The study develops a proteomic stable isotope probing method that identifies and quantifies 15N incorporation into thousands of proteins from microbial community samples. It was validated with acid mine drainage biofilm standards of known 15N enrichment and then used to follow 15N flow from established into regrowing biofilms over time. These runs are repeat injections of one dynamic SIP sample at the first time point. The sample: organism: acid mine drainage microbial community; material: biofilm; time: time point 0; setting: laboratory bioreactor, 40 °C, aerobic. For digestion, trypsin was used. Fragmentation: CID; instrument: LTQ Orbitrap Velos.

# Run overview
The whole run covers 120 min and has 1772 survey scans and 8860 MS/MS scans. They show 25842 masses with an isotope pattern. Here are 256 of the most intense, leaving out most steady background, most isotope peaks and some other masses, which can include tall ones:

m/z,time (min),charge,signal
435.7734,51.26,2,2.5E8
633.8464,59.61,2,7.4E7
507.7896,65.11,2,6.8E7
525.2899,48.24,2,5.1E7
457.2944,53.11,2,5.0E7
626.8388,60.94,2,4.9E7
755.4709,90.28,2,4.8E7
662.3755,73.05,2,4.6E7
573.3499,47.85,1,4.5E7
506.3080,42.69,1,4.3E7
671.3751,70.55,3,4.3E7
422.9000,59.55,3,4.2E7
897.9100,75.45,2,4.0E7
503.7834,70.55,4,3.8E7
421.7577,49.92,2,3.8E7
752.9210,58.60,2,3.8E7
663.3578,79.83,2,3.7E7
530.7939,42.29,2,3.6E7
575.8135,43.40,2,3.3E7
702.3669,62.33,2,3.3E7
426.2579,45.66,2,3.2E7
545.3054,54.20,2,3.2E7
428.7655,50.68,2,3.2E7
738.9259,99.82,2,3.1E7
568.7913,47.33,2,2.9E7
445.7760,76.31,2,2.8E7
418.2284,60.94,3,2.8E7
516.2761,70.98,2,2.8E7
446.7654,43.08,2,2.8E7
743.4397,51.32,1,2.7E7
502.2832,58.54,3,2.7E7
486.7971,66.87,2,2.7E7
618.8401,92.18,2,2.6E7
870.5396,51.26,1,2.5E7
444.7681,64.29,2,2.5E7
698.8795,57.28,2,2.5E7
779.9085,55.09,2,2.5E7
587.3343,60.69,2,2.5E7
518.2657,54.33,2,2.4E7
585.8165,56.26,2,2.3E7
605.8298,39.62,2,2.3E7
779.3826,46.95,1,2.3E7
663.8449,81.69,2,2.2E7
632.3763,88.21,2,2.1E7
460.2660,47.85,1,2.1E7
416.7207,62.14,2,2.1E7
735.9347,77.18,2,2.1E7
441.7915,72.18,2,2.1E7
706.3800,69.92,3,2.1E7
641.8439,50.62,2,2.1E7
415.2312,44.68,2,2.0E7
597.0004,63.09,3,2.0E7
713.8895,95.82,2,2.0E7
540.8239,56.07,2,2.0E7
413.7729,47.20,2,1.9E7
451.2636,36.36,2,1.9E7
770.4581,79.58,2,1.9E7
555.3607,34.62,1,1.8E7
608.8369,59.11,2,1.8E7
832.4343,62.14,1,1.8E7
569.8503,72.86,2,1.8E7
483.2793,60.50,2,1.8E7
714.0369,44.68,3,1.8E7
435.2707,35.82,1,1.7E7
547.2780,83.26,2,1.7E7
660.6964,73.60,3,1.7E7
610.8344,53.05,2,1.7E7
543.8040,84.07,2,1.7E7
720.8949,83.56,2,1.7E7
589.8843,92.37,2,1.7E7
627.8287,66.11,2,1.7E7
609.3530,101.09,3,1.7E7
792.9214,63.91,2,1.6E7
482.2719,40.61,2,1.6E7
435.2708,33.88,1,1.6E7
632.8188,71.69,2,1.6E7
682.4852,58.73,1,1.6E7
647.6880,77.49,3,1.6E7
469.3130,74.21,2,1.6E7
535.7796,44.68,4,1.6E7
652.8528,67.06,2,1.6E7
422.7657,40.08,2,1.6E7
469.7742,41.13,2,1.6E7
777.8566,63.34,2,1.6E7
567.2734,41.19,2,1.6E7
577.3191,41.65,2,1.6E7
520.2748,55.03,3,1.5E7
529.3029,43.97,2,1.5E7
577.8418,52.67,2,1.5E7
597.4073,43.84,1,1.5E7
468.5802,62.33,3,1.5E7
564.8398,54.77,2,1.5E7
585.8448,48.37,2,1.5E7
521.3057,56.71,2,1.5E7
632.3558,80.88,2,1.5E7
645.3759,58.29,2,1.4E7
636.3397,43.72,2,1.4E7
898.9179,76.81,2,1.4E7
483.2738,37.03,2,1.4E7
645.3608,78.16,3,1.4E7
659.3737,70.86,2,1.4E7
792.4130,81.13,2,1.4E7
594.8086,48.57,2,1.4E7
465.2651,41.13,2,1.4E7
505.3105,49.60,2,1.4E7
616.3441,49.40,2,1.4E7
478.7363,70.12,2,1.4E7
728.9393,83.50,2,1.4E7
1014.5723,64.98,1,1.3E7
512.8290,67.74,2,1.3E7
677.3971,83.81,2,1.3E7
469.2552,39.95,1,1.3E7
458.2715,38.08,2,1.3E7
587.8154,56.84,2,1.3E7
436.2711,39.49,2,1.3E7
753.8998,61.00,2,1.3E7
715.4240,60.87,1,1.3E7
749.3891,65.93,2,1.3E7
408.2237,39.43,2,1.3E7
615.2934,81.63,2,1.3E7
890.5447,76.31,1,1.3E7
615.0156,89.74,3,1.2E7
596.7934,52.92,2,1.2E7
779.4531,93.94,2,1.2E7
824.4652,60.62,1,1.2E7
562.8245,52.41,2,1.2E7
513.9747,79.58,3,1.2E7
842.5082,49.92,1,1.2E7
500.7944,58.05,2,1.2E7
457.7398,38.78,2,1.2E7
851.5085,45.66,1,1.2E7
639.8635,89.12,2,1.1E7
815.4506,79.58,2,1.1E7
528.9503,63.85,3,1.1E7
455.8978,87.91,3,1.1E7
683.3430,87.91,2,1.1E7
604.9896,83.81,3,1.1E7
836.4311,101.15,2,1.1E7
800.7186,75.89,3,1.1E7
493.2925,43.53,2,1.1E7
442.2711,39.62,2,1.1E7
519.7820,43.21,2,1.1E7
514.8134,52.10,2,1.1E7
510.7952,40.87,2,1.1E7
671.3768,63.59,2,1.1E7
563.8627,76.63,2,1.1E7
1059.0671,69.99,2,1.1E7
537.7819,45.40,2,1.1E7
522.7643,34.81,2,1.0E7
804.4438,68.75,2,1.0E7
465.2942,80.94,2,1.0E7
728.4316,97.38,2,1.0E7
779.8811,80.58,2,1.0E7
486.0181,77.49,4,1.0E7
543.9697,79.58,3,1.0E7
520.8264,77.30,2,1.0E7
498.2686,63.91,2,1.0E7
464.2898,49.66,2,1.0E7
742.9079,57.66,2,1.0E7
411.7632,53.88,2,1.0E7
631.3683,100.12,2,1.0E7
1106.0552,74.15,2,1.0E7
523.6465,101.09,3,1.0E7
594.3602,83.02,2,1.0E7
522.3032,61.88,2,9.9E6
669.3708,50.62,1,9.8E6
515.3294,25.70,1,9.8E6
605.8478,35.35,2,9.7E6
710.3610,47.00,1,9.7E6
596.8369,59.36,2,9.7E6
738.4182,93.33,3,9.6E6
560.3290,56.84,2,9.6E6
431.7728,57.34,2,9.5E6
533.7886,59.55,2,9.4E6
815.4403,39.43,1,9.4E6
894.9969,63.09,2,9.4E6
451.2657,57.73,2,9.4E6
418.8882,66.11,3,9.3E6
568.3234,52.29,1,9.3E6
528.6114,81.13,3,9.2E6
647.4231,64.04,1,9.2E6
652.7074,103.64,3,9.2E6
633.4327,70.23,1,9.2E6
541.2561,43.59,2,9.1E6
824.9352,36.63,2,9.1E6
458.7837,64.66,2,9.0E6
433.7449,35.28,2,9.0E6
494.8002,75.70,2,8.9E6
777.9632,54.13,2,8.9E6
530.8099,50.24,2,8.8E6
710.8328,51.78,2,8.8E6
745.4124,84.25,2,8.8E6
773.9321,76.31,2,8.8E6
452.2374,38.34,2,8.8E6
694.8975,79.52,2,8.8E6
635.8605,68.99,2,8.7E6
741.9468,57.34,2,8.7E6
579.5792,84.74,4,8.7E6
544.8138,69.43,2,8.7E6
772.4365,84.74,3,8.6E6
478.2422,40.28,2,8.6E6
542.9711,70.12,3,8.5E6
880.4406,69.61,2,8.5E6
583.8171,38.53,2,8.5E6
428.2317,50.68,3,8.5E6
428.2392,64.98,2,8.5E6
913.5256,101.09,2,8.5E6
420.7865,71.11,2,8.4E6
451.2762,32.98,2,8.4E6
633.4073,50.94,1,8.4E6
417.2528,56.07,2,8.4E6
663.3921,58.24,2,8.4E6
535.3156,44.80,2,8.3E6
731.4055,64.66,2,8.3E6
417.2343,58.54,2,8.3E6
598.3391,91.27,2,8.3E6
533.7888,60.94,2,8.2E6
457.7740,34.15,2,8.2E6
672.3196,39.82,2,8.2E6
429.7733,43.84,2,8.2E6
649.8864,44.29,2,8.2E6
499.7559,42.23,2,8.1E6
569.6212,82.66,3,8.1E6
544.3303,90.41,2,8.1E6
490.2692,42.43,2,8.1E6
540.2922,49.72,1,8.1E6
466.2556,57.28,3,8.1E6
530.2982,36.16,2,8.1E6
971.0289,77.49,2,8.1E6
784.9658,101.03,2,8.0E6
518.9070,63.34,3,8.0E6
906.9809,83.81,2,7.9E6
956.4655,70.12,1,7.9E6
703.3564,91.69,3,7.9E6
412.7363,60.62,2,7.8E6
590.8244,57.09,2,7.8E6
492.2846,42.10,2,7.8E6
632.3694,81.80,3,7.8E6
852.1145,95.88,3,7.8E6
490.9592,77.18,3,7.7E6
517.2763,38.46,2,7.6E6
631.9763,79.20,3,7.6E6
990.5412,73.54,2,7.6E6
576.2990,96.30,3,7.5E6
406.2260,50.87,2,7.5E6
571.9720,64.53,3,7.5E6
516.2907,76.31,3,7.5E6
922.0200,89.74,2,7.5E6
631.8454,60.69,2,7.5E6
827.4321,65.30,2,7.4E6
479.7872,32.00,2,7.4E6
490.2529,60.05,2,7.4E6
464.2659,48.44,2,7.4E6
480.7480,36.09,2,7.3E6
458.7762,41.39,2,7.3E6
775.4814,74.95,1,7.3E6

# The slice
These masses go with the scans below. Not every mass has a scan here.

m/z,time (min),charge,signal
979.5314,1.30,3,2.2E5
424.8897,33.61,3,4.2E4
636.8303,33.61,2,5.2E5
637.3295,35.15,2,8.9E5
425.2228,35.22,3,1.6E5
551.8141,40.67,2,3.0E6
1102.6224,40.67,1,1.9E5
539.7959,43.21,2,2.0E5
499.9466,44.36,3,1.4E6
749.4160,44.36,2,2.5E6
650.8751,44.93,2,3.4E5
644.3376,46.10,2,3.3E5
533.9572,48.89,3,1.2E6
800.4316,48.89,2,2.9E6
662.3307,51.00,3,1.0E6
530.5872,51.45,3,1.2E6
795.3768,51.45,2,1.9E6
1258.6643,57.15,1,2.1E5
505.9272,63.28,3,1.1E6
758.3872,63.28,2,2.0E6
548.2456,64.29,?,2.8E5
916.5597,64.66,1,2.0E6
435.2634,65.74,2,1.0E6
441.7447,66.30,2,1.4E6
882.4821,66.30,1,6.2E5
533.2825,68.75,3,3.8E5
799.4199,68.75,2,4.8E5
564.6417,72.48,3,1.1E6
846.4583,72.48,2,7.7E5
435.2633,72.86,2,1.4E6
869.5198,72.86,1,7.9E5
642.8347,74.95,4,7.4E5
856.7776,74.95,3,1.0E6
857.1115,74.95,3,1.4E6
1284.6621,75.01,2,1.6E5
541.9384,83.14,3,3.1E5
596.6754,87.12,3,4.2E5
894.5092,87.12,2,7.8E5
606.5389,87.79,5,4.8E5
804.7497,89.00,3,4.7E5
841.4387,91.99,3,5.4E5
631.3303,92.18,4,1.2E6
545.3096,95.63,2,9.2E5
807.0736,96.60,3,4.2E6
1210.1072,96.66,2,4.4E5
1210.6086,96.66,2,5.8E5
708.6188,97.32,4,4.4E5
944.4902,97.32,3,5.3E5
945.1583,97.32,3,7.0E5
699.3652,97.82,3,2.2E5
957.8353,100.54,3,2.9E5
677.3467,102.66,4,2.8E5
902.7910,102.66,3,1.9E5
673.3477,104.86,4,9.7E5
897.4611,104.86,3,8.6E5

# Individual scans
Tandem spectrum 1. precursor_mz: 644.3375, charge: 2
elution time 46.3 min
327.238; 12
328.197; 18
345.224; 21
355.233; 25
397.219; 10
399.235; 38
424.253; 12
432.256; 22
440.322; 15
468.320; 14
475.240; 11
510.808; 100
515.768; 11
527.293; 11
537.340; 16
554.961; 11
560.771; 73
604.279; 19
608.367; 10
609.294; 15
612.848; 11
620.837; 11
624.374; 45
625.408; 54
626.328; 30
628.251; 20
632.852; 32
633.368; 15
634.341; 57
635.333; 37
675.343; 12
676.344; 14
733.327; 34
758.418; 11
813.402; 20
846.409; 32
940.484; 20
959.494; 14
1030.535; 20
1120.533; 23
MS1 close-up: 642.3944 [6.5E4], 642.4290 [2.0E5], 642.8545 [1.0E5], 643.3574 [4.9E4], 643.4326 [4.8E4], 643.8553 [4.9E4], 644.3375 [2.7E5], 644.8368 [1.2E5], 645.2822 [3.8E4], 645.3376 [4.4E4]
Fragment annotation: 424.253 [b4-H2O]; 475.240 [y3]; 515.768 [y8^2+]; 537.340 [b5-H2O]; 604.279 [y4]; 635.333 [prec-H2O^2+]; 733.327 [y5]; 846.409 [y6]; 959.494 [y7]; 1030.535 [y8]
Peptide call: Q(+0.98)KALLEEYHR 0.45 or QKALLEEYHR selected as M+1 0.45

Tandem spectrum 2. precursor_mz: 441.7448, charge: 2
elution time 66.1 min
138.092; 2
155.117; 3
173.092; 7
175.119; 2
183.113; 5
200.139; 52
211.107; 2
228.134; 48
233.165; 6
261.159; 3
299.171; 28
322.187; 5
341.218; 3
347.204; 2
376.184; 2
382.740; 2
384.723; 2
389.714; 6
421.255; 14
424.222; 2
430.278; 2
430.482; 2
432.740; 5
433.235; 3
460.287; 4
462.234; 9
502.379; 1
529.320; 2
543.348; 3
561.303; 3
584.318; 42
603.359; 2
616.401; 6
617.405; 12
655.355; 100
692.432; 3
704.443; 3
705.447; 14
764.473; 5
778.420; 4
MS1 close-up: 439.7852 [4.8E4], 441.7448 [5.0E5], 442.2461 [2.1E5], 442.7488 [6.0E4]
Fragment annotation: 175.119 [y1]; 200.139 [a2]; 211.107 [b2-NH3]; 228.134 [b2]; 299.171 [b3]; 322.187 [y2]; 384.723 [y6^2+]; 421.255 [y3]; 432.740 [prec-H2O^2+]; 433.235 [prec-NH3^2+]; 462.234 [b4]; 561.303 [b5]; 584.318 [y4]; 655.355 [y5]
Peptide call: NLAYVFR 0.99

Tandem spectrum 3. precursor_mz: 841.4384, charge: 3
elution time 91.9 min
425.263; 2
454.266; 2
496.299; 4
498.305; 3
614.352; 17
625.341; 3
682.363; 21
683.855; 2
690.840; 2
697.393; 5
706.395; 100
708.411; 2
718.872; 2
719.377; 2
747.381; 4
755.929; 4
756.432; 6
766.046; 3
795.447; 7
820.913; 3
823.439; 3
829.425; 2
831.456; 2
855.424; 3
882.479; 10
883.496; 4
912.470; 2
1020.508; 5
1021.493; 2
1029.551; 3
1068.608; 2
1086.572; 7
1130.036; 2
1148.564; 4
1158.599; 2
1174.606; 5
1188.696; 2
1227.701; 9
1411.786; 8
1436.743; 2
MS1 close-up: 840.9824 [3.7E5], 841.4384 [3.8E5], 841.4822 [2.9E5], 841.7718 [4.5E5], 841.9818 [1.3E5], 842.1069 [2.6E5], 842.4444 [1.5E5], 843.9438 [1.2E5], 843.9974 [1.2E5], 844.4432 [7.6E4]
Fragment annotation: 425.263 [y3]; 496.299 [y4]; 625.341 [y5]; 682.363 [y6]; 718.872 [b13^2+]; 719.377 [b13^2+ isotope]; 747.381 [b14^2+]; 766.046 [y21^3+]; 795.447 [y7]; 820.913 [b15^2+]; 829.425 [y15^2+]; 855.424 [b16-H2O^2+]; 882.479 [y8]; 912.470 [b17-NH3^2+]; 1020.508 [y18^2+]; 1029.551 [y9]; 1086.572 [y10]; 1148.564 [y21^2+]; 1174.606 [b22^2+]; 1436.743 [b13]
Peptide call: ILGAQPEREIEEAGFSLGEALHR 0.99

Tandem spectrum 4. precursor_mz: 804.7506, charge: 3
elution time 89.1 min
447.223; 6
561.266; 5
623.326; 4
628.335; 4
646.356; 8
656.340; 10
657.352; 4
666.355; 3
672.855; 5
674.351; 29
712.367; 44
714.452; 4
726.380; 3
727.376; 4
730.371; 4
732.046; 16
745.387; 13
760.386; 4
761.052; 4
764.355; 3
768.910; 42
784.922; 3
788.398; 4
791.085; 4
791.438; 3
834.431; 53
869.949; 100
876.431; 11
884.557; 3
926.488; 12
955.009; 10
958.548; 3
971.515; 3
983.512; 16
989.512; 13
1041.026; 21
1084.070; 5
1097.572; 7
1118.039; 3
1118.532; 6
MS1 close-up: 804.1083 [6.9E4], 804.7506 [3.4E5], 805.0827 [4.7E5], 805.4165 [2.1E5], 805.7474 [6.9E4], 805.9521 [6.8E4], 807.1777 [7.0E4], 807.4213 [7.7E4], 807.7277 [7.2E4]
Fragment annotation: 447.223 [b4]; 561.266 [b6]; 646.356 [a7]; 656.340 [b7-H2O]; 674.351 [b7]; 712.367 [y13^2+]; 727.376 [b8-H2O]; 732.046 [y21^3+]; 745.387 [b8]; 768.910 [y14^2+]; 834.431 [y15^2+]; 869.949 [y16^2+]; 876.431 [b9]; 926.488 [y17^2+]; 955.009 [y18^2+]; 983.512 [y19^2+]; 989.512 [b10]; 1041.026 [y20^2+]; 1097.572 [y21^2+]
Peptide call: AFLDGGIAMLPENTGLVVTSNHR 0.90

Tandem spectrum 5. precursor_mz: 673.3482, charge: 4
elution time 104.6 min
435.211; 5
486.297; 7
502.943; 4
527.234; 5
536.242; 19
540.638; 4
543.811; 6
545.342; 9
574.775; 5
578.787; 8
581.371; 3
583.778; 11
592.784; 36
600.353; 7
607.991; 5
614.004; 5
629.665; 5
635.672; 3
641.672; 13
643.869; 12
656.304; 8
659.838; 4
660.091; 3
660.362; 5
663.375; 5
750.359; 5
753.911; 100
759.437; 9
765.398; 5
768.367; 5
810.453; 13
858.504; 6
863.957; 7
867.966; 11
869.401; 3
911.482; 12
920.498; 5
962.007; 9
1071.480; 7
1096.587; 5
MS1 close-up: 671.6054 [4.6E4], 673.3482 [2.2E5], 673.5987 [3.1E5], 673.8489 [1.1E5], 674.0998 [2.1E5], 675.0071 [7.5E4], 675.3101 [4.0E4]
Fragment annotation: 435.211 [b8^2+]; 486.297 [y8^2+]; 502.943 [y13^3+]; 527.234 [b10-H2O^2+]; 536.242 [b10^2+]; 540.638 [y14^3+]; 543.811 [y9^2+]; 545.342 [y4]; 583.778 [b11-H2O^2+]; 592.784 [b11^2+]; 600.353 [y10^2+]; 607.991 [y16^3+]; 641.672 [y17^3+]; 643.869 [y11^2+]; 660.362 [y5]; 663.375 [y12-H2O^2+]; 750.359 [b7-H2O]; 753.911 [y13^2+]; 759.437 [y6]; 768.367 [b7]; 810.453 [y14^2+]; 858.504 [y7]; 867.966 [y15^2+]; 911.482 [y16^2+]; 962.007 [y17^2+]; 1071.480 [b10]
Peptide call: MIHAESVTSDLYGSLDLVVDKLER 0.99

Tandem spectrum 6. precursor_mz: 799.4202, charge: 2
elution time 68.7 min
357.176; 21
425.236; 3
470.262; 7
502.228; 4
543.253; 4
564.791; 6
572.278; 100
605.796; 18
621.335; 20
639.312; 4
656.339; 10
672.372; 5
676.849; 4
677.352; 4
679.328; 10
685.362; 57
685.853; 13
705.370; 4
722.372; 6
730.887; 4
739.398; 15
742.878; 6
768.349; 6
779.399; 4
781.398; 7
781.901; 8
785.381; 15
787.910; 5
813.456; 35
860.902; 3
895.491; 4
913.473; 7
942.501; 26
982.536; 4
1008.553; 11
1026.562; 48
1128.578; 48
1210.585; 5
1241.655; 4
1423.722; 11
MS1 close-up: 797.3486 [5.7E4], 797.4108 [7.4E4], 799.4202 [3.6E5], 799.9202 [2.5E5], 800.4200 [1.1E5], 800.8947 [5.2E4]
Fragment annotation: 357.176 [b3]; 470.262 [b4]; 543.253 [internal NEIW]; 564.791 [y9^2+]; 572.278 [y5]; 621.335 [y10^2+]; 639.312 [b5-NH3]; 656.339 [b5]; 676.849 [y11-H2O^2+]; 677.352 [y11-H2O^2+ isotope]; 685.362 [y6]; 685.853 [y11^2+]; 742.878 [y12^2+]; 768.349 [b6-NH3]; 785.381 [b6]; 813.456 [y7]; 913.473 [b7]; 942.501 [y8]; 1008.553 [b8-H2O]; 1026.562 [b8]; 1128.578 [y9]; 1241.655 [y10]; 1423.722 [b12]
Peptide call: LNEIWEKLPNADR 0.99

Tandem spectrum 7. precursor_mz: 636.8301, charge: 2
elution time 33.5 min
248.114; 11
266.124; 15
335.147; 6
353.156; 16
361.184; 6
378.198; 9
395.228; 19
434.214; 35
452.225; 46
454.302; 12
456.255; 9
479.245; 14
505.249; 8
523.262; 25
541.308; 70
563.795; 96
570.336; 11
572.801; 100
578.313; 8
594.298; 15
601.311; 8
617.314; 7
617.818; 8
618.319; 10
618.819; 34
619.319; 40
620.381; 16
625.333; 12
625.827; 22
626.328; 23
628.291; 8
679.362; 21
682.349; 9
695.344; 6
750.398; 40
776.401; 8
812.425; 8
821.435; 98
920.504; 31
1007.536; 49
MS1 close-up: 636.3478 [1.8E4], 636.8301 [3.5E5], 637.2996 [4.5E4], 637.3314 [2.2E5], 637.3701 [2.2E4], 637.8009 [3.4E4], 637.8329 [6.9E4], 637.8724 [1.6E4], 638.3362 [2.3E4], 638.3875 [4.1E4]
Fragment annotation: 248.114 [b3-H2O]; 266.124 [b3]; 335.147 [b4-H2O]; 353.156 [b4]; 378.198 [y4]; 434.214 [b5-H2O]; 452.225 [b5]; 479.245 [y5]; 505.249 [b6-H2O]; 523.262 [b6]; 563.795 [y12-H2O^2+]; 572.801 [y12^2+]; 578.313 [y6]; 594.298 [b7]; 601.311 [y13^2+]; 679.362 [y7]; 695.344 [b8]; 750.398 [y8]; 776.401 [b9-H2O]; 821.435 [y9]; 920.504 [y10]; 1007.536 [y11]
Peptide call: AGHSVAATVTSSGK 0.99

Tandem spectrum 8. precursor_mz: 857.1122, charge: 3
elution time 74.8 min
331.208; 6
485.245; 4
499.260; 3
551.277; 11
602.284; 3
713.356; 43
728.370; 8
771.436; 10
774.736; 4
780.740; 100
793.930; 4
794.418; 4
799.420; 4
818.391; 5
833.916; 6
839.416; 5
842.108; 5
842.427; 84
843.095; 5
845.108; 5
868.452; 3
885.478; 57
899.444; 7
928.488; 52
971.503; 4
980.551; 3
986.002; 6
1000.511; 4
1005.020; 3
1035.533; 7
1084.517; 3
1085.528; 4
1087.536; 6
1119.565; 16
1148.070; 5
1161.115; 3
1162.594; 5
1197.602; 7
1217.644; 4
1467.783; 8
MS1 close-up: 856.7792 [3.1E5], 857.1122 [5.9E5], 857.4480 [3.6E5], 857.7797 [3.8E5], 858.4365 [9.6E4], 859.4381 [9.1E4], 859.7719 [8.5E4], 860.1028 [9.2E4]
Fragment annotation: 331.208 [y3]; 485.245 [internal NRVD]; 499.260 [b4]; 551.277 [b9^2+]; 713.356 [b6]; 771.436 [y7]; 780.740 [y21^3+]; 833.916 [b15-NH3^2+]; 842.427 [b15^2+]; 868.452 [y8-NH3]; 885.478 [y8]; 899.444 [b16^2+]; 928.488 [y17^2+]; 986.002 [y18^2+]; 1000.511 [y9]; 1035.533 [y19^2+]; 1084.517 [b9-NH3]; 1085.528 [b9-NH3 isotope]; 1087.536 [y10]; 1119.565 [b20^2+]; 1148.070 [b21^2+]; 1197.602 [b22^2+]; 1467.783 [y14]
Peptide call: VENRVDMTRPLGLSDNPLTEGVR selected as M+1 0.99

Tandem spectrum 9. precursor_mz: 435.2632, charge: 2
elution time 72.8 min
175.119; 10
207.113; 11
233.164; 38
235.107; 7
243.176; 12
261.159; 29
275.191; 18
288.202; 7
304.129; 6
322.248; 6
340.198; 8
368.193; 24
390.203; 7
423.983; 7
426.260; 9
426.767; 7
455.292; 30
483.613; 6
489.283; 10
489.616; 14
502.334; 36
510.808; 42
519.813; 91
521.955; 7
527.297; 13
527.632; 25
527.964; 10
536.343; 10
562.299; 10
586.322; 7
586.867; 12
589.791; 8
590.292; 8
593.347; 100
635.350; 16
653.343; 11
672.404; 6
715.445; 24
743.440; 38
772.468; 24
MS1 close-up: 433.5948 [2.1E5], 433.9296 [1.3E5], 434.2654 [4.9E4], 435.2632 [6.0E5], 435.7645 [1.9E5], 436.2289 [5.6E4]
Fragment annotation: 175.119 [y1]; 288.202 [y2]; 340.198 [a5]; 368.193 [b5]; 426.260 [prec-H2O^2+]; 502.334 [y4]; 715.445 [y7]; 772.468 [y8]
Peptide call: PGGGVTLLR 0.99

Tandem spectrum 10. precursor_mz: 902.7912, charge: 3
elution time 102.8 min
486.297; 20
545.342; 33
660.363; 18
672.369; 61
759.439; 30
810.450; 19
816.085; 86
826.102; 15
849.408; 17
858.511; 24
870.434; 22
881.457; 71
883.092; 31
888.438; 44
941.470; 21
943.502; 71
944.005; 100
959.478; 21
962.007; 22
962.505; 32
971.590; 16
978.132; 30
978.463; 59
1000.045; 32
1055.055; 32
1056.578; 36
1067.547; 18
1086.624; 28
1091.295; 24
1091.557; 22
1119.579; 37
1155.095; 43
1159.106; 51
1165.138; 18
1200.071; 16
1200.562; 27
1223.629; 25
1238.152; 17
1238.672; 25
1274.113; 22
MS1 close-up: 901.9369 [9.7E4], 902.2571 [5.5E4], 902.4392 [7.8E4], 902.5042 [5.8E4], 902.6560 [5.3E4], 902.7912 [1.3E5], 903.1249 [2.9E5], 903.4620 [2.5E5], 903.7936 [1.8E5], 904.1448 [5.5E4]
Against scan 5, the neutral mass is about 15.99 Da heavier. Shared peaks include that scan's y4, y5, y6, y7, y8^2+, y14^2+ and y17^2+.
Fragment annotation: 486.297 [y8^2+]; 545.342 [y4]; 660.363 [y5]; 672.369 [y12^2+]; 759.439 [y6]; 810.450 [y14^2+]; 816.085 [y22^3+]; 858.511 [y7]; 881.457 [prec-CH4SO^3+]; 962.007 [y17^2+]; 962.505 [y17^2+ isotope]; 971.590 [y8]; 1055.055 [y19^2+]; 1086.624 [y9]; 1119.579 [y20^2+]; 1155.095 [y21^2+]; 1200.562 [b11]; 1223.629 [y22^2+]
Peptide call: M(+15.99)IHAESVTSDLYGSLDLVVDKLER 0.99

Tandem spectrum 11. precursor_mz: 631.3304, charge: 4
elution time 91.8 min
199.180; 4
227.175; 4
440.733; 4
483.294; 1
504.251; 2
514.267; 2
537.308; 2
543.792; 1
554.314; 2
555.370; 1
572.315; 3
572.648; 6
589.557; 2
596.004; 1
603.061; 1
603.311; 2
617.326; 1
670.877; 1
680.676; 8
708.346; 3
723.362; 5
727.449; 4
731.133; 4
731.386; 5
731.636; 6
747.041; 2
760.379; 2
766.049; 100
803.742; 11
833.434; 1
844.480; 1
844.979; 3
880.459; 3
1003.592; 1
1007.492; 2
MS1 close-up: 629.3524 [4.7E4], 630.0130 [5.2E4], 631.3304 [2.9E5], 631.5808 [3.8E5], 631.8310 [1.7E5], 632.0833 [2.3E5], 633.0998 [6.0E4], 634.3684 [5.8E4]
Fragment annotation: 199.180 [a2]; 227.175 [b2]; 483.294 [b5]; 543.792 [y10^2+]; 554.314 [b10^2+]; 603.061 [y22^4+]; 603.311 [y22^4+ isotope]; 680.676 [y18^3+]; 708.346 [y13^2+]; 723.362 [y19^3+]; 747.041 [y20^3+]; 766.049 [y21^3+]; 803.742 [y22^3+]
Peptide call: ILGAQPEREIEEAGFSLGEALHR 0.90

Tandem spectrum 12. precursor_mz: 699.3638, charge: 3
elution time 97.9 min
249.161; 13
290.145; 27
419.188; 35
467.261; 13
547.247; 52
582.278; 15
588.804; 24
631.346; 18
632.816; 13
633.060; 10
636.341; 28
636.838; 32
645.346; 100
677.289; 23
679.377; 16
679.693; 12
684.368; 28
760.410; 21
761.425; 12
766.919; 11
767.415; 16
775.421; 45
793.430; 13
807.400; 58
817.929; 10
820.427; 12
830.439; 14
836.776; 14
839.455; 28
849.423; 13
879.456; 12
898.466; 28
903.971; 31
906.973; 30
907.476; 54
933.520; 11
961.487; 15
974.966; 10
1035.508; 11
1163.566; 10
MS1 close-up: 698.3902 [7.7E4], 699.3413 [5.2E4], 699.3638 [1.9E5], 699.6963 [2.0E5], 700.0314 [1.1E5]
Fragment annotation: 290.145 [y2]; 419.188 [y3]; 467.261 [b8^2+]; 547.247 [y4]; 588.804 [b10^2+]; 636.341 [b11-H2O^2+]; 636.838 [b11-NH3^2+]; 645.346 [b11^2+]; 677.289 [y5-NH3]; 775.421 [b13^2+]; 807.400 [y6]; 820.427 [b7]; 830.439 [b14-H2O^2+]; 839.455 [b14^2+]; 903.971 [b15^2+]; 933.520 [b8]; 961.487 [b16^2+]; 1035.508 [y8]; 1163.566 [y9]
Peptide call: TRYLTNAIQDLLFQEDR 0.99

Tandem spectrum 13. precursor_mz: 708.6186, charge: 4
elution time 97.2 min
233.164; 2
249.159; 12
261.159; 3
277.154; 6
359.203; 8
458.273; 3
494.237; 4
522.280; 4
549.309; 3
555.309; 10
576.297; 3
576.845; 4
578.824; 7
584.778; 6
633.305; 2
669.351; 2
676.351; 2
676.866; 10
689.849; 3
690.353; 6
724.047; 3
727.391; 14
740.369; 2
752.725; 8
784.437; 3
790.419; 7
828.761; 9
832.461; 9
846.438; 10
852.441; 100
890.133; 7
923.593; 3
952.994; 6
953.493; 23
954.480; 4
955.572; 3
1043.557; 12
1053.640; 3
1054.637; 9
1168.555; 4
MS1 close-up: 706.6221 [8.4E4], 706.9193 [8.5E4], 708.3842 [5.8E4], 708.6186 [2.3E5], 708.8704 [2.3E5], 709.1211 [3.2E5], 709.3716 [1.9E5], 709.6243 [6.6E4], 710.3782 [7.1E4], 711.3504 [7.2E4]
Fragment annotation: 249.159 [a2]; 277.154 [b2]; 555.309 [y15^3+]; 576.297 [b5]; 584.778 [b10^2+]; 633.305 [b11^2+]; 676.866 [y12^2+]; 689.849 [b12^2+]; 727.391 [y13^2+]; 740.369 [b13^2+]; 752.725 [y20^3+]; 790.419 [y21^3+]; 828.761 [y22^3+]; 832.461 [y15^2+]; 852.441 [y23^3+]; 890.133 [y24^3+]; 1168.555 [b10]
Peptide call: YLADLSFDKDPLTGEIALLTTQHNR 0.90

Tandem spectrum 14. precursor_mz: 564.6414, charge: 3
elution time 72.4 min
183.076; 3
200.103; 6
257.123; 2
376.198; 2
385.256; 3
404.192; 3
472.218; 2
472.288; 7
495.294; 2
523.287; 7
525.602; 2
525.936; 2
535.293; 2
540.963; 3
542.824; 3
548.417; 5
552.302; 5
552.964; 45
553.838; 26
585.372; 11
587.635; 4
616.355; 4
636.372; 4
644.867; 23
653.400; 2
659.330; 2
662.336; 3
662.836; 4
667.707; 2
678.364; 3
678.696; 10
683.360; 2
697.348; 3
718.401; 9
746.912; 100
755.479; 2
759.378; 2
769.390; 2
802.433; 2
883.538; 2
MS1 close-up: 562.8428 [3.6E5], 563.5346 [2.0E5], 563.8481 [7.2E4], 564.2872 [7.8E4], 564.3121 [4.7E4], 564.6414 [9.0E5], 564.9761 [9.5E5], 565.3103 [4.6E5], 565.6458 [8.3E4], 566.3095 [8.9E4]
Fragment annotation: 183.076 [b2-NH3]; 200.103 [b2]; 257.123 [b3]; 376.198 [a4]; 404.192 [b4]; 540.963 [y16^3+]; 542.824 [y11^2+]; 616.355 [y12^2+]; 644.867 [y13^2+]; 718.401 [y14^2+]; 746.912 [y15^2+]; 802.433 [y16-NH3^2+]
Peptide call: AQGFGFAPVSVADAVKK 0.90

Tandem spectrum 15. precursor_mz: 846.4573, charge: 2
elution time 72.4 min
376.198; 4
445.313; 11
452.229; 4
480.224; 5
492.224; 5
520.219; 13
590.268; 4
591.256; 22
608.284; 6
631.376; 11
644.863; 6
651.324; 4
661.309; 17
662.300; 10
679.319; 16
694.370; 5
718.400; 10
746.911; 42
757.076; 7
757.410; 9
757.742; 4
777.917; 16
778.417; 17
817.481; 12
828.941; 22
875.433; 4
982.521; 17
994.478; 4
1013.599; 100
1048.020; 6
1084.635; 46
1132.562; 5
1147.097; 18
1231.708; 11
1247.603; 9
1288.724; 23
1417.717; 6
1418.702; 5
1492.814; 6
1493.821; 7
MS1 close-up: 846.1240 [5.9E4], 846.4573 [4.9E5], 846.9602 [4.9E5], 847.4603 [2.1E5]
Same neutral mass as scan 14, in a different charge state and at about the same time. Shared peaks include that scan's y13^2+, y14^2+ and y15^2+.
Fragment annotation: 445.313 [y4]; 590.268 [b6-H2O]; 591.256 [b6-NH3]; 608.284 [b6]; 631.376 [y6]; 644.863 [y13^2+]; 651.324 [a7]; 661.309 [b7-H2O]; 679.319 [b7]; 718.400 [y14^2+]; 746.911 [y15^2+]; 817.481 [y8]; 875.433 [b9]; 1013.599 [y10]; 1084.635 [y11]; 1231.708 [y12]; 1247.603 [b13]; 1288.724 [y13]; 1417.717 [b15]; 1492.814 [y15]; 1493.821 [y15 isotope]
Peptide call: AQGFGFAPVSVADAVKK 0.99

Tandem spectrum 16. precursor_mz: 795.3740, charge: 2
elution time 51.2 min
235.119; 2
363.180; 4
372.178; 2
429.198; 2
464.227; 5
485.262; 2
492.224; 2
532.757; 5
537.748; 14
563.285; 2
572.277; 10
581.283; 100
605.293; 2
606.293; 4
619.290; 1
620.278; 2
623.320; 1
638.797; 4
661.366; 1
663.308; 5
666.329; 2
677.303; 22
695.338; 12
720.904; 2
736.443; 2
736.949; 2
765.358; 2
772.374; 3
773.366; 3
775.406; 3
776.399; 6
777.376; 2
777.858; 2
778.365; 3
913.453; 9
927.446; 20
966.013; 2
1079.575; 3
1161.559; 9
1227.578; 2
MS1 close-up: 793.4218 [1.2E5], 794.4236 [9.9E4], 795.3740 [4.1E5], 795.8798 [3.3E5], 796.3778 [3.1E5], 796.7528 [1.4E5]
Fragment annotation: 235.119 [internal PH]; 363.180 [y3]; 372.178 [internal PHH]; 429.198 [b4]; 464.227 [y8^2+]; 485.262 [internal PHHI]; 492.224 [y4]; 532.757 [y9^2+]; 572.277 [y10-H2O^2+]; 581.283 [y10^2+]; 620.278 [y5]; 638.797 [y11^2+]; 663.308 [b6]; 677.303 [y6]; 695.338 [y12^2+]; 772.374 [y7-H2O]; 773.366 [y7-NH3]; 913.453 [b8]; 927.446 [y8]; 1161.559 [y10]; 1227.578 [b11]
Peptide call: AEIDPHHIGQEMGR 0.99

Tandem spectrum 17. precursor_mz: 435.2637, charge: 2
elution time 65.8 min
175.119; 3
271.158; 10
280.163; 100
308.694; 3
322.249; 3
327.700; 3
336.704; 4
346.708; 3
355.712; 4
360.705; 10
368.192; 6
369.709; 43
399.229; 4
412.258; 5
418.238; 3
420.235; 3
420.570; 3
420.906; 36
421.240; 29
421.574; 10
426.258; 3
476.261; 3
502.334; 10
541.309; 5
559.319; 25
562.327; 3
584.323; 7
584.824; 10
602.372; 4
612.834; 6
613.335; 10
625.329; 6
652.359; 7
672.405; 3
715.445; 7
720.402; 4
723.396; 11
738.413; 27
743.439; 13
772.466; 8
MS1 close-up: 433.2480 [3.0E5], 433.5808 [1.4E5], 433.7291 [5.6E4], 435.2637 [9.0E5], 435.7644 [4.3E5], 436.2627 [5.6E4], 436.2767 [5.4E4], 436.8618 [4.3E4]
The same precursor as scan 9, but 7 min earlier. The peaks in common include scan 9's b5, y1, y4, y7 and y8.
Fragment annotation: 175.119 [y1]; 368.192 [b5]; 426.258 [prec-H2O^2+]; 502.334 [y4]; 715.445 [y7]; 772.466 [y8]
Peptide call: PGGGVTLLR 0.75 or something unlisted 0.25

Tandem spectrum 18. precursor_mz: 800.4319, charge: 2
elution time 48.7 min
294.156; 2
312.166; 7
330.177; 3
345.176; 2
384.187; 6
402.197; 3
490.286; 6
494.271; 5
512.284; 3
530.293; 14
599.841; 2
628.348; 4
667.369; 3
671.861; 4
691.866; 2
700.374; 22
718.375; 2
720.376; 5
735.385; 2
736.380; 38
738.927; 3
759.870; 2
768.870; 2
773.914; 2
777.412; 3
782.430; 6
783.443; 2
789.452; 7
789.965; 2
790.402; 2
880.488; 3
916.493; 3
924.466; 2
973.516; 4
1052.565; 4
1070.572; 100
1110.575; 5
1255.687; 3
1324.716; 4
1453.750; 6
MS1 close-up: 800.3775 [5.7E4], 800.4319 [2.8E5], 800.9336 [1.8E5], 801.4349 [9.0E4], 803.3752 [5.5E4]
Fragment annotation: 330.177 [internal GSGK]; 345.176 [b4]; 384.187 [b5-H2O]; 402.197 [b5]; 490.286 [y4]; 512.284 [b6-H2O]; 530.293 [b6]; 599.841 [y11^2+]; 628.348 [y12^2+]; 671.861 [y13^2+]; 691.866 [y14-NH3^2+]; 700.374 [y14^2+]; 718.375 [b15-H2O^2+]; 720.376 [y6]; 880.488 [b10]; 916.493 [y8]; 973.516 [y9]; 1052.565 [y10-H2O]; 1070.572 [y10]; 1110.575 [b12]; 1255.687 [y12]; 1324.716 [b14]; 1453.750 [b15]
Peptide call: SIGSGKPGPVTQ(+0.98)TLQ(+0.98)K 0.98

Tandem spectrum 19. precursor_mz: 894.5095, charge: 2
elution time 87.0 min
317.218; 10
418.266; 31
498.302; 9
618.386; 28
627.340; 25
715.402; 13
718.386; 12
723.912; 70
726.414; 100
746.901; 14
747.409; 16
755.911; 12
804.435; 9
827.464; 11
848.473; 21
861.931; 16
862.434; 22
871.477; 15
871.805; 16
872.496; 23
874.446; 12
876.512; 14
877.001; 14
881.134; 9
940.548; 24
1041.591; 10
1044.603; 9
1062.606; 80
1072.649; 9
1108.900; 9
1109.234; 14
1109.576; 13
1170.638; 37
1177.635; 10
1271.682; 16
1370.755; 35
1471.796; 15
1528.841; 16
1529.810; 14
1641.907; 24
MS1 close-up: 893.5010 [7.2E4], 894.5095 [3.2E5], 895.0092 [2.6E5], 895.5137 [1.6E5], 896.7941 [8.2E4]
Fragment annotation: 317.218 [y3]; 418.266 [y4]; 498.302 [b4]; 618.386 [y6]; 627.340 [b11-H2O^2+]; 715.402 [y13-NH3^2+]; 723.912 [y13^2+]; 726.414 [b6]; 755.911 [b14-H2O^2+]; 827.464 [b7]; 848.473 [y8]; 940.548 [b8]; 1041.591 [b9]; 1044.603 [y10-H2O]; 1062.606 [y10]; 1170.638 [b10]; 1177.635 [y11]; 1271.682 [b11]; 1370.755 [b12]; 1471.796 [b13]; 1641.907 [b15]
Peptide call: ILDRLDTLTETVTGLK 0.99

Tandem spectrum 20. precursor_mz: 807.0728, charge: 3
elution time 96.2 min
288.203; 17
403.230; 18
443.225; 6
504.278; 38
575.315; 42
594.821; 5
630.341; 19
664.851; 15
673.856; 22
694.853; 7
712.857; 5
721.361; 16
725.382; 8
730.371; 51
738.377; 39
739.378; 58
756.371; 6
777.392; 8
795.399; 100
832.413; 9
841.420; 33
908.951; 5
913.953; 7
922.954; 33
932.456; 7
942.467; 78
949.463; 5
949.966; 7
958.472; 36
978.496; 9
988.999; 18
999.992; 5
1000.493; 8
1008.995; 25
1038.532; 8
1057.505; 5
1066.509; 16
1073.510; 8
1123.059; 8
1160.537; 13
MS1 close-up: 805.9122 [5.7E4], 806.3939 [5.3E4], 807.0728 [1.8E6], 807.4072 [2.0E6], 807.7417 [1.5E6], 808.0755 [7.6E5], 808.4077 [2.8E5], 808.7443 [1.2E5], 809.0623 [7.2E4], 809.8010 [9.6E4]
Fragment annotation: 288.203 [y2]; 403.230 [y3]; 443.225 [b5]; 504.278 [y4]; 575.315 [y5]; 594.821 [b12^2+]; 630.341 [b13^2+]; 664.851 [b14-H2O^2+]; 673.856 [b14^2+]; 721.361 [y13^2+]; 730.371 [b15-H2O^2+]; 738.377 [y6]; 739.378 [b15^2+]; 777.392 [y7-H2O]; 795.399 [y7]; 832.413 [b17-H2O^2+]; 841.420 [b17^2+]; 913.953 [b18-H2O^2+]; 922.954 [b18^2+]; 932.456 [y17^2+]; 942.467 [y8]; 949.463 [b19-H2O^2+]; 949.966 [b19-NH3^2+]; 958.472 [b19^2+]; 978.496 [b10]; 988.999 [y18^2+]; 999.992 [b20-H2O^2+]; 1000.493 [b20-H2O^2+ isotope]; 1008.995 [b20^2+]; 1038.532 [y19^2+]; 1057.505 [b21-H2O^2+]; 1066.509 [b21^2+]; 1073.510 [y9]; 1123.059 [b22^2+]; 1160.537 [y10]
Peptide call: SGAQVIDAHVPLASMFGYATDLR 0.99

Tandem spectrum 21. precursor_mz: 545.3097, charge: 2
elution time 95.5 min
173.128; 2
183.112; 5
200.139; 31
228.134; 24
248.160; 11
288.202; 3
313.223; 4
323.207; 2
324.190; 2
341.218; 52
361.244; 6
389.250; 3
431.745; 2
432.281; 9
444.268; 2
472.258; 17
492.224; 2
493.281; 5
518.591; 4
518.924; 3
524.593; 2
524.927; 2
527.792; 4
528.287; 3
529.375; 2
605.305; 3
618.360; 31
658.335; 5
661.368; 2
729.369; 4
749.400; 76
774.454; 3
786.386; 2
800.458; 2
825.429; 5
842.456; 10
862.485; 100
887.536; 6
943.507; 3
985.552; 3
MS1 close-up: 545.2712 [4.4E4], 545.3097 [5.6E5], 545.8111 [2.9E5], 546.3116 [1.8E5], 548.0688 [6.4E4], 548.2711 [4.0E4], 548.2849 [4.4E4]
Fragment annotation: 200.139 [a2]; 228.134 [b2]; 248.160 [y2]; 313.223 [a3]; 323.207 [b3-H2O]; 324.190 [b3-NH3]; 341.218 [b3]; 361.244 [y3]; 431.745 [y7^2+]; 432.281 [y4]; 472.258 [b4]; 618.360 [y5]; 658.335 [b5]; 729.369 [b6]; 749.400 [y6]; 825.429 [b7-NH3]; 842.456 [b7]; 862.485 [y7]; 943.507 [b8]
Peptide call: NLLMWALTK 0.99

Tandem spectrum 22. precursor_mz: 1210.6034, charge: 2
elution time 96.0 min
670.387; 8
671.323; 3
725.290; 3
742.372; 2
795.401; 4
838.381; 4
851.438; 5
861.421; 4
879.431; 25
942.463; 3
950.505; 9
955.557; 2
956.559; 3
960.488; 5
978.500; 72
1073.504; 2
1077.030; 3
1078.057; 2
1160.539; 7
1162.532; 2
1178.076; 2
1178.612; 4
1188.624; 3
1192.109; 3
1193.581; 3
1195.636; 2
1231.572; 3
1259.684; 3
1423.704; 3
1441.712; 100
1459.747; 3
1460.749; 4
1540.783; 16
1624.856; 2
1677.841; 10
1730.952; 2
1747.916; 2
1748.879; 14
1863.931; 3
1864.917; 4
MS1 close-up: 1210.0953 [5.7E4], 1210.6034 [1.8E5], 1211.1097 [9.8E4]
Fragment annotation: 742.372 [b8]; 795.401 [y7]; 851.438 [a9]; 861.421 [b9-H2O]; 879.431 [b9]; 942.463 [y8]; 950.505 [a10]; 960.488 [b10-H2O]; 978.500 [b10]; 1073.504 [y9]; 1160.539 [y10]; 1188.624 [b12]; 1231.572 [y11]; 1259.684 [b13]; 1423.704 [y13-H2O]; 1441.712 [y13]; 1459.747 [b15-H2O]; 1460.749 [b15-H2O isotope]; 1540.783 [y14]; 1677.841 [y15]; 1748.879 [y16]
Peptide call: SGAQVIDAHVPLASMFGYATDLR selected as M+1 0.90

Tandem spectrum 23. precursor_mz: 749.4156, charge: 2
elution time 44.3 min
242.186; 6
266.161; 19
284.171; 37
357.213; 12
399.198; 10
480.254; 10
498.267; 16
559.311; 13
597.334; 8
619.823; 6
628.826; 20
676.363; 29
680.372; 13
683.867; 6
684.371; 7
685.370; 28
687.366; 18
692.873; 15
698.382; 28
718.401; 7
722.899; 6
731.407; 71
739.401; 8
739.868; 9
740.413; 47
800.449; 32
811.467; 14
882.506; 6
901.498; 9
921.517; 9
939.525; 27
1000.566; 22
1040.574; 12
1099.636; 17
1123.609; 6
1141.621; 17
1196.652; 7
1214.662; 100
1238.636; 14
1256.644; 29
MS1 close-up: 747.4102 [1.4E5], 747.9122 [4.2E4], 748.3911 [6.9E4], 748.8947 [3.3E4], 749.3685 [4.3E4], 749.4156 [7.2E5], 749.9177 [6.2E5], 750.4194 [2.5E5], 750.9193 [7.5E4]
Fragment annotation: 242.186 [b2]; 266.161 [y2-H2O]; 284.171 [y2]; 357.213 [b3]; 399.198 [y3]; 480.254 [y4-H2O]; 498.267 [y4]; 559.311 [b5]; 597.334 [y5]; 619.823 [y12-H2O^2+]; 628.826 [y12^2+]; 676.363 [b13^2+]; 680.372 [y6-H2O]; 683.867 [y13-H2O^2+]; 684.371 [y13-H2O^2+ isotope]; 687.366 [b7]; 692.873 [y13^2+]; 698.382 [y6]; 740.413 [prec-H2O^2+]; 800.449 [b8]; 811.467 [y7]; 882.506 [y8]; 901.498 [b9]; 921.517 [y9-H2O]; 939.525 [y9]; 1000.566 [b10]; 1040.574 [y10]; 1099.636 [b11]; 1123.609 [y11-H2O]; 1141.621 [y11]; 1196.652 [b12-H2O]; 1214.662 [b12]; 1238.636 [y12-H2O]; 1256.644 [y12]
Peptide call: IKDTTGAITVVDHK 0.99

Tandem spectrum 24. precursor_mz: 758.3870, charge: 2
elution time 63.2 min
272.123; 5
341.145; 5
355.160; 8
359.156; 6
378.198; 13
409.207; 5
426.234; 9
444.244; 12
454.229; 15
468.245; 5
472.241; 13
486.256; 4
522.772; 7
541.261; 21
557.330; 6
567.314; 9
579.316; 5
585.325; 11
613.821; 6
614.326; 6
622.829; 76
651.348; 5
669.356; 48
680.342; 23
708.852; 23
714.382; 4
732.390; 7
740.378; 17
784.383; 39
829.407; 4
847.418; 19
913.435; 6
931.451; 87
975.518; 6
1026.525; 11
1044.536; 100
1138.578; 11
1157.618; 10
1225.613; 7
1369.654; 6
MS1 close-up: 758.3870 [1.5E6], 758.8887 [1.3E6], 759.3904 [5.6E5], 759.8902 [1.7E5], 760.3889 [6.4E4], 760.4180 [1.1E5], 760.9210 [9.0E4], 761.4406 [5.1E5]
Fragment annotation: 272.123 [b3]; 341.145 [b4-H2O]; 359.156 [b4]; 378.198 [y4]; 444.244 [a5]; 454.229 [b5-H2O]; 472.241 [b5]; 522.772 [y9^2+]; 541.261 [y5]; 557.330 [a6]; 567.314 [b6-H2O]; 579.316 [y10^2+]; 585.325 [b6]; 613.821 [y11-H2O^2+]; 614.326 [y11-H2O^2+ isotope]; 622.829 [y11^2+]; 651.348 [y6-H2O]; 669.356 [y6]; 680.342 [y12^2+]; 708.852 [y13^2+]; 714.382 [b7-H2O]; 732.390 [b7]; 784.383 [y7]; 829.407 [b8-H2O]; 847.418 [b8]; 913.435 [y8-H2O]; 931.451 [y8]; 975.518 [b9]; 1026.525 [y9-H2O]; 1044.536 [y9]; 1138.578 [b10]; 1157.618 [y10]; 1225.613 [b11]; 1369.654 [b13]
Peptide call: VGDSILFDKYSGSK 0.99

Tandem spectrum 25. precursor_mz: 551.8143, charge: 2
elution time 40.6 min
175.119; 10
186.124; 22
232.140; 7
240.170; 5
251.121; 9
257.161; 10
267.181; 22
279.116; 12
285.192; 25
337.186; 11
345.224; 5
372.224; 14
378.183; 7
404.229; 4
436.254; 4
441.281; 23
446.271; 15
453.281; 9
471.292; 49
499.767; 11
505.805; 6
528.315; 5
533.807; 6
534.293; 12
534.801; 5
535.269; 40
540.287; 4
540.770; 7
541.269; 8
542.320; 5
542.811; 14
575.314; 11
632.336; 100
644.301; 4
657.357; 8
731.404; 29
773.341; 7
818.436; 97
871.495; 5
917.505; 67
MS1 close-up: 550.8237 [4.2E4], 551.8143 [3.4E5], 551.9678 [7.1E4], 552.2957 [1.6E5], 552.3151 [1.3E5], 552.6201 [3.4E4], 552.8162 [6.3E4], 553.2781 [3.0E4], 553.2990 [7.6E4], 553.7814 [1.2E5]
Fragment annotation: 175.119 [y1]; 186.124 [b2]; 232.140 [y2]; 267.181 [b3-H2O]; 285.192 [b3]; 345.224 [y3]; 372.224 [b4]; 446.271 [y4]; 453.281 [b5-H2O]; 471.292 [b5]; 528.315 [b6]; 542.811 [prec-H2O^2+]; 575.314 [y5]; 632.336 [y6]; 657.357 [b7]; 731.404 [y7]; 818.436 [y8]; 871.495 [b9]; 917.505 [y9]
Peptide call: GKVSVGETIGR 0.99

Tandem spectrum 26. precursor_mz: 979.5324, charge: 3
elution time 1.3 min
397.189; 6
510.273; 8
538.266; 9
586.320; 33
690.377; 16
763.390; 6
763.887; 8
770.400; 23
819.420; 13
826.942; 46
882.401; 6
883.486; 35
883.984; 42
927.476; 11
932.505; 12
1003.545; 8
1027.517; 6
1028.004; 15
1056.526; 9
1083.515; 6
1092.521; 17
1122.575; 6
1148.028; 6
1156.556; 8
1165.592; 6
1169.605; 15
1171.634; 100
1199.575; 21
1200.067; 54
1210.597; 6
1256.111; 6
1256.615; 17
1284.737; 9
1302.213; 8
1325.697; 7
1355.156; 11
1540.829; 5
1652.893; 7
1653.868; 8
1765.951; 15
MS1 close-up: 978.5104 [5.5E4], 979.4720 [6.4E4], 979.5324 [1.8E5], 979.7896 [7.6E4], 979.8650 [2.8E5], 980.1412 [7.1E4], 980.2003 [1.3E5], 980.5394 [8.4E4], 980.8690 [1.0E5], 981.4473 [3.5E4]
Fragment annotation: 586.320 [y11^2+]; 690.377 [y6]; 819.420 [y7]; 927.476 [b8]; 932.505 [y8]; 1003.545 [y9]; 1056.526 [b9]; 1169.605 [b10]; 1171.634 [y11]; 1325.697 [b12]; 1652.893 [b15]; 1765.951 [b16]
Peptide call: NITNEELLELGVDVLIPAAIENQITSK 0.90

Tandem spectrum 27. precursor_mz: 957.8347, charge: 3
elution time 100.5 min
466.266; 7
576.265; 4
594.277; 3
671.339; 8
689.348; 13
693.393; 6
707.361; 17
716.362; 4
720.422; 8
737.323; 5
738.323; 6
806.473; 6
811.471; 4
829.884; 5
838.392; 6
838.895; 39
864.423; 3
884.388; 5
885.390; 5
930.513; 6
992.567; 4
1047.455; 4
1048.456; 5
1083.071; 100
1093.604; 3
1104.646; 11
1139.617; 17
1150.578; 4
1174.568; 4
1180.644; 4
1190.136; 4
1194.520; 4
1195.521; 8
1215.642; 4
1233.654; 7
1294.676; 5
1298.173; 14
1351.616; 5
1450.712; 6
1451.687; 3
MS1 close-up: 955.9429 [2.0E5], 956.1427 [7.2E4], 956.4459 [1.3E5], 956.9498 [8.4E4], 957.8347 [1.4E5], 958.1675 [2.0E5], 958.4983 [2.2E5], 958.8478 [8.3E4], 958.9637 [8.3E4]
Fragment annotation: 576.265 [b5-H2O]; 594.277 [b5]; 689.348 [b6-H2O]; 707.361 [b6]; 1083.071 [y22^2+]; 1139.617 [y23^2+]; 1190.136 [y24^2+]; 1233.654 [y25^2+]; 1298.173 [y26^2+]
Peptide call: YIESTLPGLYELAIGGTAVGTGLN(+0.98)AHPR 0.40 or something unlisted 0.60

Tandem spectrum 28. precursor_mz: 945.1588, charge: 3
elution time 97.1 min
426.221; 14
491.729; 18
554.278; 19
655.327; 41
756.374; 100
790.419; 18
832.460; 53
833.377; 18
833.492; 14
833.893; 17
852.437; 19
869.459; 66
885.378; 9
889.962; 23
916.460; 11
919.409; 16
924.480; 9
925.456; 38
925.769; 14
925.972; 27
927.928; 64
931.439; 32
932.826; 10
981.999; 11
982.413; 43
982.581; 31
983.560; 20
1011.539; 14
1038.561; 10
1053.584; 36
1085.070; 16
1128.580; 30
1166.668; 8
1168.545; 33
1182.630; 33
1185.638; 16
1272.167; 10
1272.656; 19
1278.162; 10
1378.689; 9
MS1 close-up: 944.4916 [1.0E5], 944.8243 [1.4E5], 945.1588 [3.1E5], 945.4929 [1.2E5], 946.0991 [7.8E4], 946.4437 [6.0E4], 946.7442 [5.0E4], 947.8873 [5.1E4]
Fragment annotation: 426.221 [y3]; 554.278 [y4]; 655.327 [y5]; 756.374 [y6]; 832.460 [y15^2+]; 852.437 [y7-NH3]; 869.459 [y7]; 889.962 [b16^2+]; 916.460 [b17-H2O^2+]; 925.456 [b17^2+]; 981.999 [b18^2+]; 1011.539 [y18^2+]; 1038.561 [b19^2+]; 1053.584 [y9]; 1085.070 [y19^2+]; 1128.580 [y20^2+]; 1166.668 [y10]; 1168.545 [b10]; 1272.167 [b23^2+]; 1278.162 [y23^2+]; 1378.689 [b12]
Peptide call: YLADLSFDKDPLTGEIALLTTQHNR selected as M+2 0.99

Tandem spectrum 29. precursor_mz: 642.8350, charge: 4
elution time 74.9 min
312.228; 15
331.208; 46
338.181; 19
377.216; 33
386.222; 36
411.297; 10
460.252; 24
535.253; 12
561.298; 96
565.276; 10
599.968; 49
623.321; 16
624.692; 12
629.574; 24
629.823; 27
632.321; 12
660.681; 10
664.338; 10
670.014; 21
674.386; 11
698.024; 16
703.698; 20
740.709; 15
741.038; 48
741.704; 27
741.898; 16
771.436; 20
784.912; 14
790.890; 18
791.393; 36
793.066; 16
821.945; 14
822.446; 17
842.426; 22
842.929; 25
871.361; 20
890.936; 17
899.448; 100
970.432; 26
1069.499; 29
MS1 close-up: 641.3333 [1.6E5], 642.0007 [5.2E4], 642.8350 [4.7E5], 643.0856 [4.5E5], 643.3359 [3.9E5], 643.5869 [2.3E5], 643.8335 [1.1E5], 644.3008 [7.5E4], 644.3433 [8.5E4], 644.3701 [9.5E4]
Fragment annotation: 331.208 [y3]; 377.216 [y7-H2O^2+]; 386.222 [y7^2+]; 460.252 [y4]; 561.298 [y5]; 599.968 [b16^3+]; 632.321 [b17^3+]; 670.014 [b18^3+]; 674.386 [y6]; 703.698 [b19^3+]; 771.436 [y7]; 784.912 [b14^2+]; 842.426 [b15^2+]; 842.929 [b15^2+ isotope]; 890.936 [b16-NH3^2+]; 899.448 [b16^2+]
Peptide call: VENRVDMTRPLGLSDNPLTEGVR 0.90

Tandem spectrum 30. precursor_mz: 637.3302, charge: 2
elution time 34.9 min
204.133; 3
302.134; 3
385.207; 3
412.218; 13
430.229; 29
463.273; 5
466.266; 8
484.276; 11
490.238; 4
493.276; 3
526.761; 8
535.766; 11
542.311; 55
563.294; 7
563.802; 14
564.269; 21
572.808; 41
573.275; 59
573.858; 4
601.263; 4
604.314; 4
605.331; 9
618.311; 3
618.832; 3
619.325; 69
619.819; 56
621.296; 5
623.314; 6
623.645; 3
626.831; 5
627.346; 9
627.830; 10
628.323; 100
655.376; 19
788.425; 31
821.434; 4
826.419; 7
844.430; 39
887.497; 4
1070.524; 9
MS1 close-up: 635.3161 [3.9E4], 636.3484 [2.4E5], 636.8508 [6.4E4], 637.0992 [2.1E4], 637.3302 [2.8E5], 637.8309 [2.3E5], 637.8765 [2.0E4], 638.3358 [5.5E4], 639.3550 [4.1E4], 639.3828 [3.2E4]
Fragment annotation: 204.133 [y2]; 412.218 [y4-H2O]; 430.229 [y4]; 490.238 [b4]; 526.761 [b9-H2O^2+]; 535.766 [b9^2+]; 563.802 [y10-H2O^2+]; 572.808 [y10^2+]; 628.323 [prec-H2O^2+]; 655.376 [y6]; 826.419 [b7-H2O]; 844.430 [b7]; 1070.524 [b9]
Peptide call: EGFREPKPEGK 0.90

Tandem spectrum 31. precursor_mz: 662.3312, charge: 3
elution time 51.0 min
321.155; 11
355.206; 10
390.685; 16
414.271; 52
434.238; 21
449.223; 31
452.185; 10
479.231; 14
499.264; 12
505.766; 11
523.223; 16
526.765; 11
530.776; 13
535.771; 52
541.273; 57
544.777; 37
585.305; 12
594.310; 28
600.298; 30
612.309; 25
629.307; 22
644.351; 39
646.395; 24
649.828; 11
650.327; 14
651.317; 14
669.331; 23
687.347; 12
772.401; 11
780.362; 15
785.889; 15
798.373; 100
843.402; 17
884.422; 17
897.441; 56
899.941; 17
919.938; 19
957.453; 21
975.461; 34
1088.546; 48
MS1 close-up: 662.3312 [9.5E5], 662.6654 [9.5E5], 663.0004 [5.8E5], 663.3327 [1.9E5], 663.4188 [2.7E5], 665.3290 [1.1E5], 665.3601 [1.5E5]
Fragment annotation: 449.223 [y7^2+]; 479.231 [b8-H2O^2+]; 499.264 [internal FTHI]; 505.766 [y8^2+]; 535.771 [b9-H2O^2+]; 544.777 [b9^2+]; 649.828 [b11-H2O^2+]; 650.327 [b11-H2O^2+ isotope]; 651.317 [y5-H2O]; 669.331 [y5]; 798.373 [b7-CH4SO]; 884.422 [y14-NH3^2+]; 897.441 [y7]; 957.453 [b8-H2O]; 975.461 [b8]; 1088.546 [b9]
Peptide call: SLM(+15.99)EFTHIIIDEVHER 0.40 or something unlisted 0.60

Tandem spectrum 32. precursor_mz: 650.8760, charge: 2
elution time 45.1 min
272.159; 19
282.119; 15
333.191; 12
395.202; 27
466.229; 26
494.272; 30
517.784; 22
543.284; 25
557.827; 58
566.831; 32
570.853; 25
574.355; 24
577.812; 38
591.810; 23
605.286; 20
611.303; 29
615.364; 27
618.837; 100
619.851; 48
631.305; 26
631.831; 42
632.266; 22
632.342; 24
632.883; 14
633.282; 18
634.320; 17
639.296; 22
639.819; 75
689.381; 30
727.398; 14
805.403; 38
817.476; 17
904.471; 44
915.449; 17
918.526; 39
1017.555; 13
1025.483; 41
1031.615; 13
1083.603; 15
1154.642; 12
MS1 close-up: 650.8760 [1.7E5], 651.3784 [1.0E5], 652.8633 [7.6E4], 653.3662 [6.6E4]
Fragment annotation: 272.159 [internal TVA]; 557.827 [y11-H2O^2+]; 566.831 [y11^2+]; 574.355 [y6]; 615.364 [y12^2+]; 689.381 [y7]; 727.398 [b7]; 817.476 [y8]; 918.526 [y9]; 1031.615 [y10]; 1083.603 [b11]; 1154.642 [b12]
Peptide call: APTITKDGVTVAK 0.99

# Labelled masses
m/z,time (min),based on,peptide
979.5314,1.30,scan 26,NITNEELLELGVDVLIPAAIENQITSK
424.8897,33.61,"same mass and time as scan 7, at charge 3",AGHSVAATVTSSGK
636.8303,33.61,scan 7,AGHSVAATVTSSGK
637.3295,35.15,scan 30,EGFREPKPEGK
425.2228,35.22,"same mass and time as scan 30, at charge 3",EGFREPKPEGK
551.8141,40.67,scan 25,GKVSVGETIGR
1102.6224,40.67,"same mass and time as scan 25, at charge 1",GKVSVGETIGR
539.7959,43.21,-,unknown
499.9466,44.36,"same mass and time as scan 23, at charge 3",IKDTTGAITVVDHK
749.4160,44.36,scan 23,IKDTTGAITVVDHK
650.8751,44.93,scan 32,APTITKDGVTVAK
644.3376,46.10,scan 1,Q(+0.98)KALLEEYHR (uncertain)
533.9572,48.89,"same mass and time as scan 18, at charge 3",SIGSGKPGPVTQ(+0.98)TLQ(+0.98)K
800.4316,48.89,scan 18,SIGSGKPGPVTQ(+0.98)TLQ(+0.98)K
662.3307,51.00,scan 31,SLM(+15.99)EFTHIIIDEVHER (only a guess)
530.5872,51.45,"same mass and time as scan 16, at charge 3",AEIDPHHIGQEMGR
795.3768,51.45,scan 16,AEIDPHHIGQEMGR
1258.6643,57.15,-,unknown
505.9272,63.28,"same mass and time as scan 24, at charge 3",VGDSILFDKYSGSK
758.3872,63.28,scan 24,VGDSILFDKYSGSK
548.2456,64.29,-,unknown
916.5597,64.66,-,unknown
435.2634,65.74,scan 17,PGGGVTLLR (uncertain)
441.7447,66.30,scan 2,NLAYVFR
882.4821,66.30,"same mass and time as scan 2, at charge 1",NLAYVFR
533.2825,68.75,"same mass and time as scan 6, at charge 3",LNEIWEKLPNADR
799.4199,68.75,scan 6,LNEIWEKLPNADR
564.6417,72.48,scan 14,AQGFGFAPVSVADAVKK
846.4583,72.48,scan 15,AQGFGFAPVSVADAVKK
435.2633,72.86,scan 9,PGGGVTLLR
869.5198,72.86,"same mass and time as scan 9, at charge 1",PGGGVTLLR
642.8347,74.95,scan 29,VENRVDMTRPLGLSDNPLTEGVR
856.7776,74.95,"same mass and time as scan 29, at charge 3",VENRVDMTRPLGLSDNPLTEGVR
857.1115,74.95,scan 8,VENRVDMTRPLGLSDNPLTEGVR selected as M+1
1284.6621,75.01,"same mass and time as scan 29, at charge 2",VENRVDMTRPLGLSDNPLTEGVR
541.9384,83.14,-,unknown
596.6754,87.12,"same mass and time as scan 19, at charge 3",ILDRLDTLTETVTGLK
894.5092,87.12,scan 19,ILDRLDTLTETVTGLK
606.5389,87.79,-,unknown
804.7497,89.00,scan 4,AFLDGGIAMLPENTGLVVTSNHR
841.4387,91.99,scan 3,ILGAQPEREIEEAGFSLGEALHR
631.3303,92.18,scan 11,ILGAQPEREIEEAGFSLGEALHR
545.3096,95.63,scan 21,NLLMWALTK
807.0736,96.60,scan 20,SGAQVIDAHVPLASMFGYATDLR
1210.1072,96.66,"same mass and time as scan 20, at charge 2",SGAQVIDAHVPLASMFGYATDLR
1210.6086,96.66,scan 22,SGAQVIDAHVPLASMFGYATDLR selected as M+1
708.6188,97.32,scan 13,YLADLSFDKDPLTGEIALLTTQHNR
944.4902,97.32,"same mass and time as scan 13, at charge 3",YLADLSFDKDPLTGEIALLTTQHNR
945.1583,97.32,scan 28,YLADLSFDKDPLTGEIALLTTQHNR selected as M+2
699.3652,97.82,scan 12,TRYLTNAIQDLLFQEDR
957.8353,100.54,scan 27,YIESTLPGLYELAIGGTAVGTGLN(+0.98)AHPR (only a guess)
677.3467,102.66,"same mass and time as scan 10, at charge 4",M(+15.99)IHAESVTSDLYGSLDLVVDKLER
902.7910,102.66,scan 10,M(+15.99)IHAESVTSDLYGSLDLVVDKLER
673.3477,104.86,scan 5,MIHAESVTSDLYGSLDLVVDKLER
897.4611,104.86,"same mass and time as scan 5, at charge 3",MIHAESVTSDLYGSLDLVVDKLER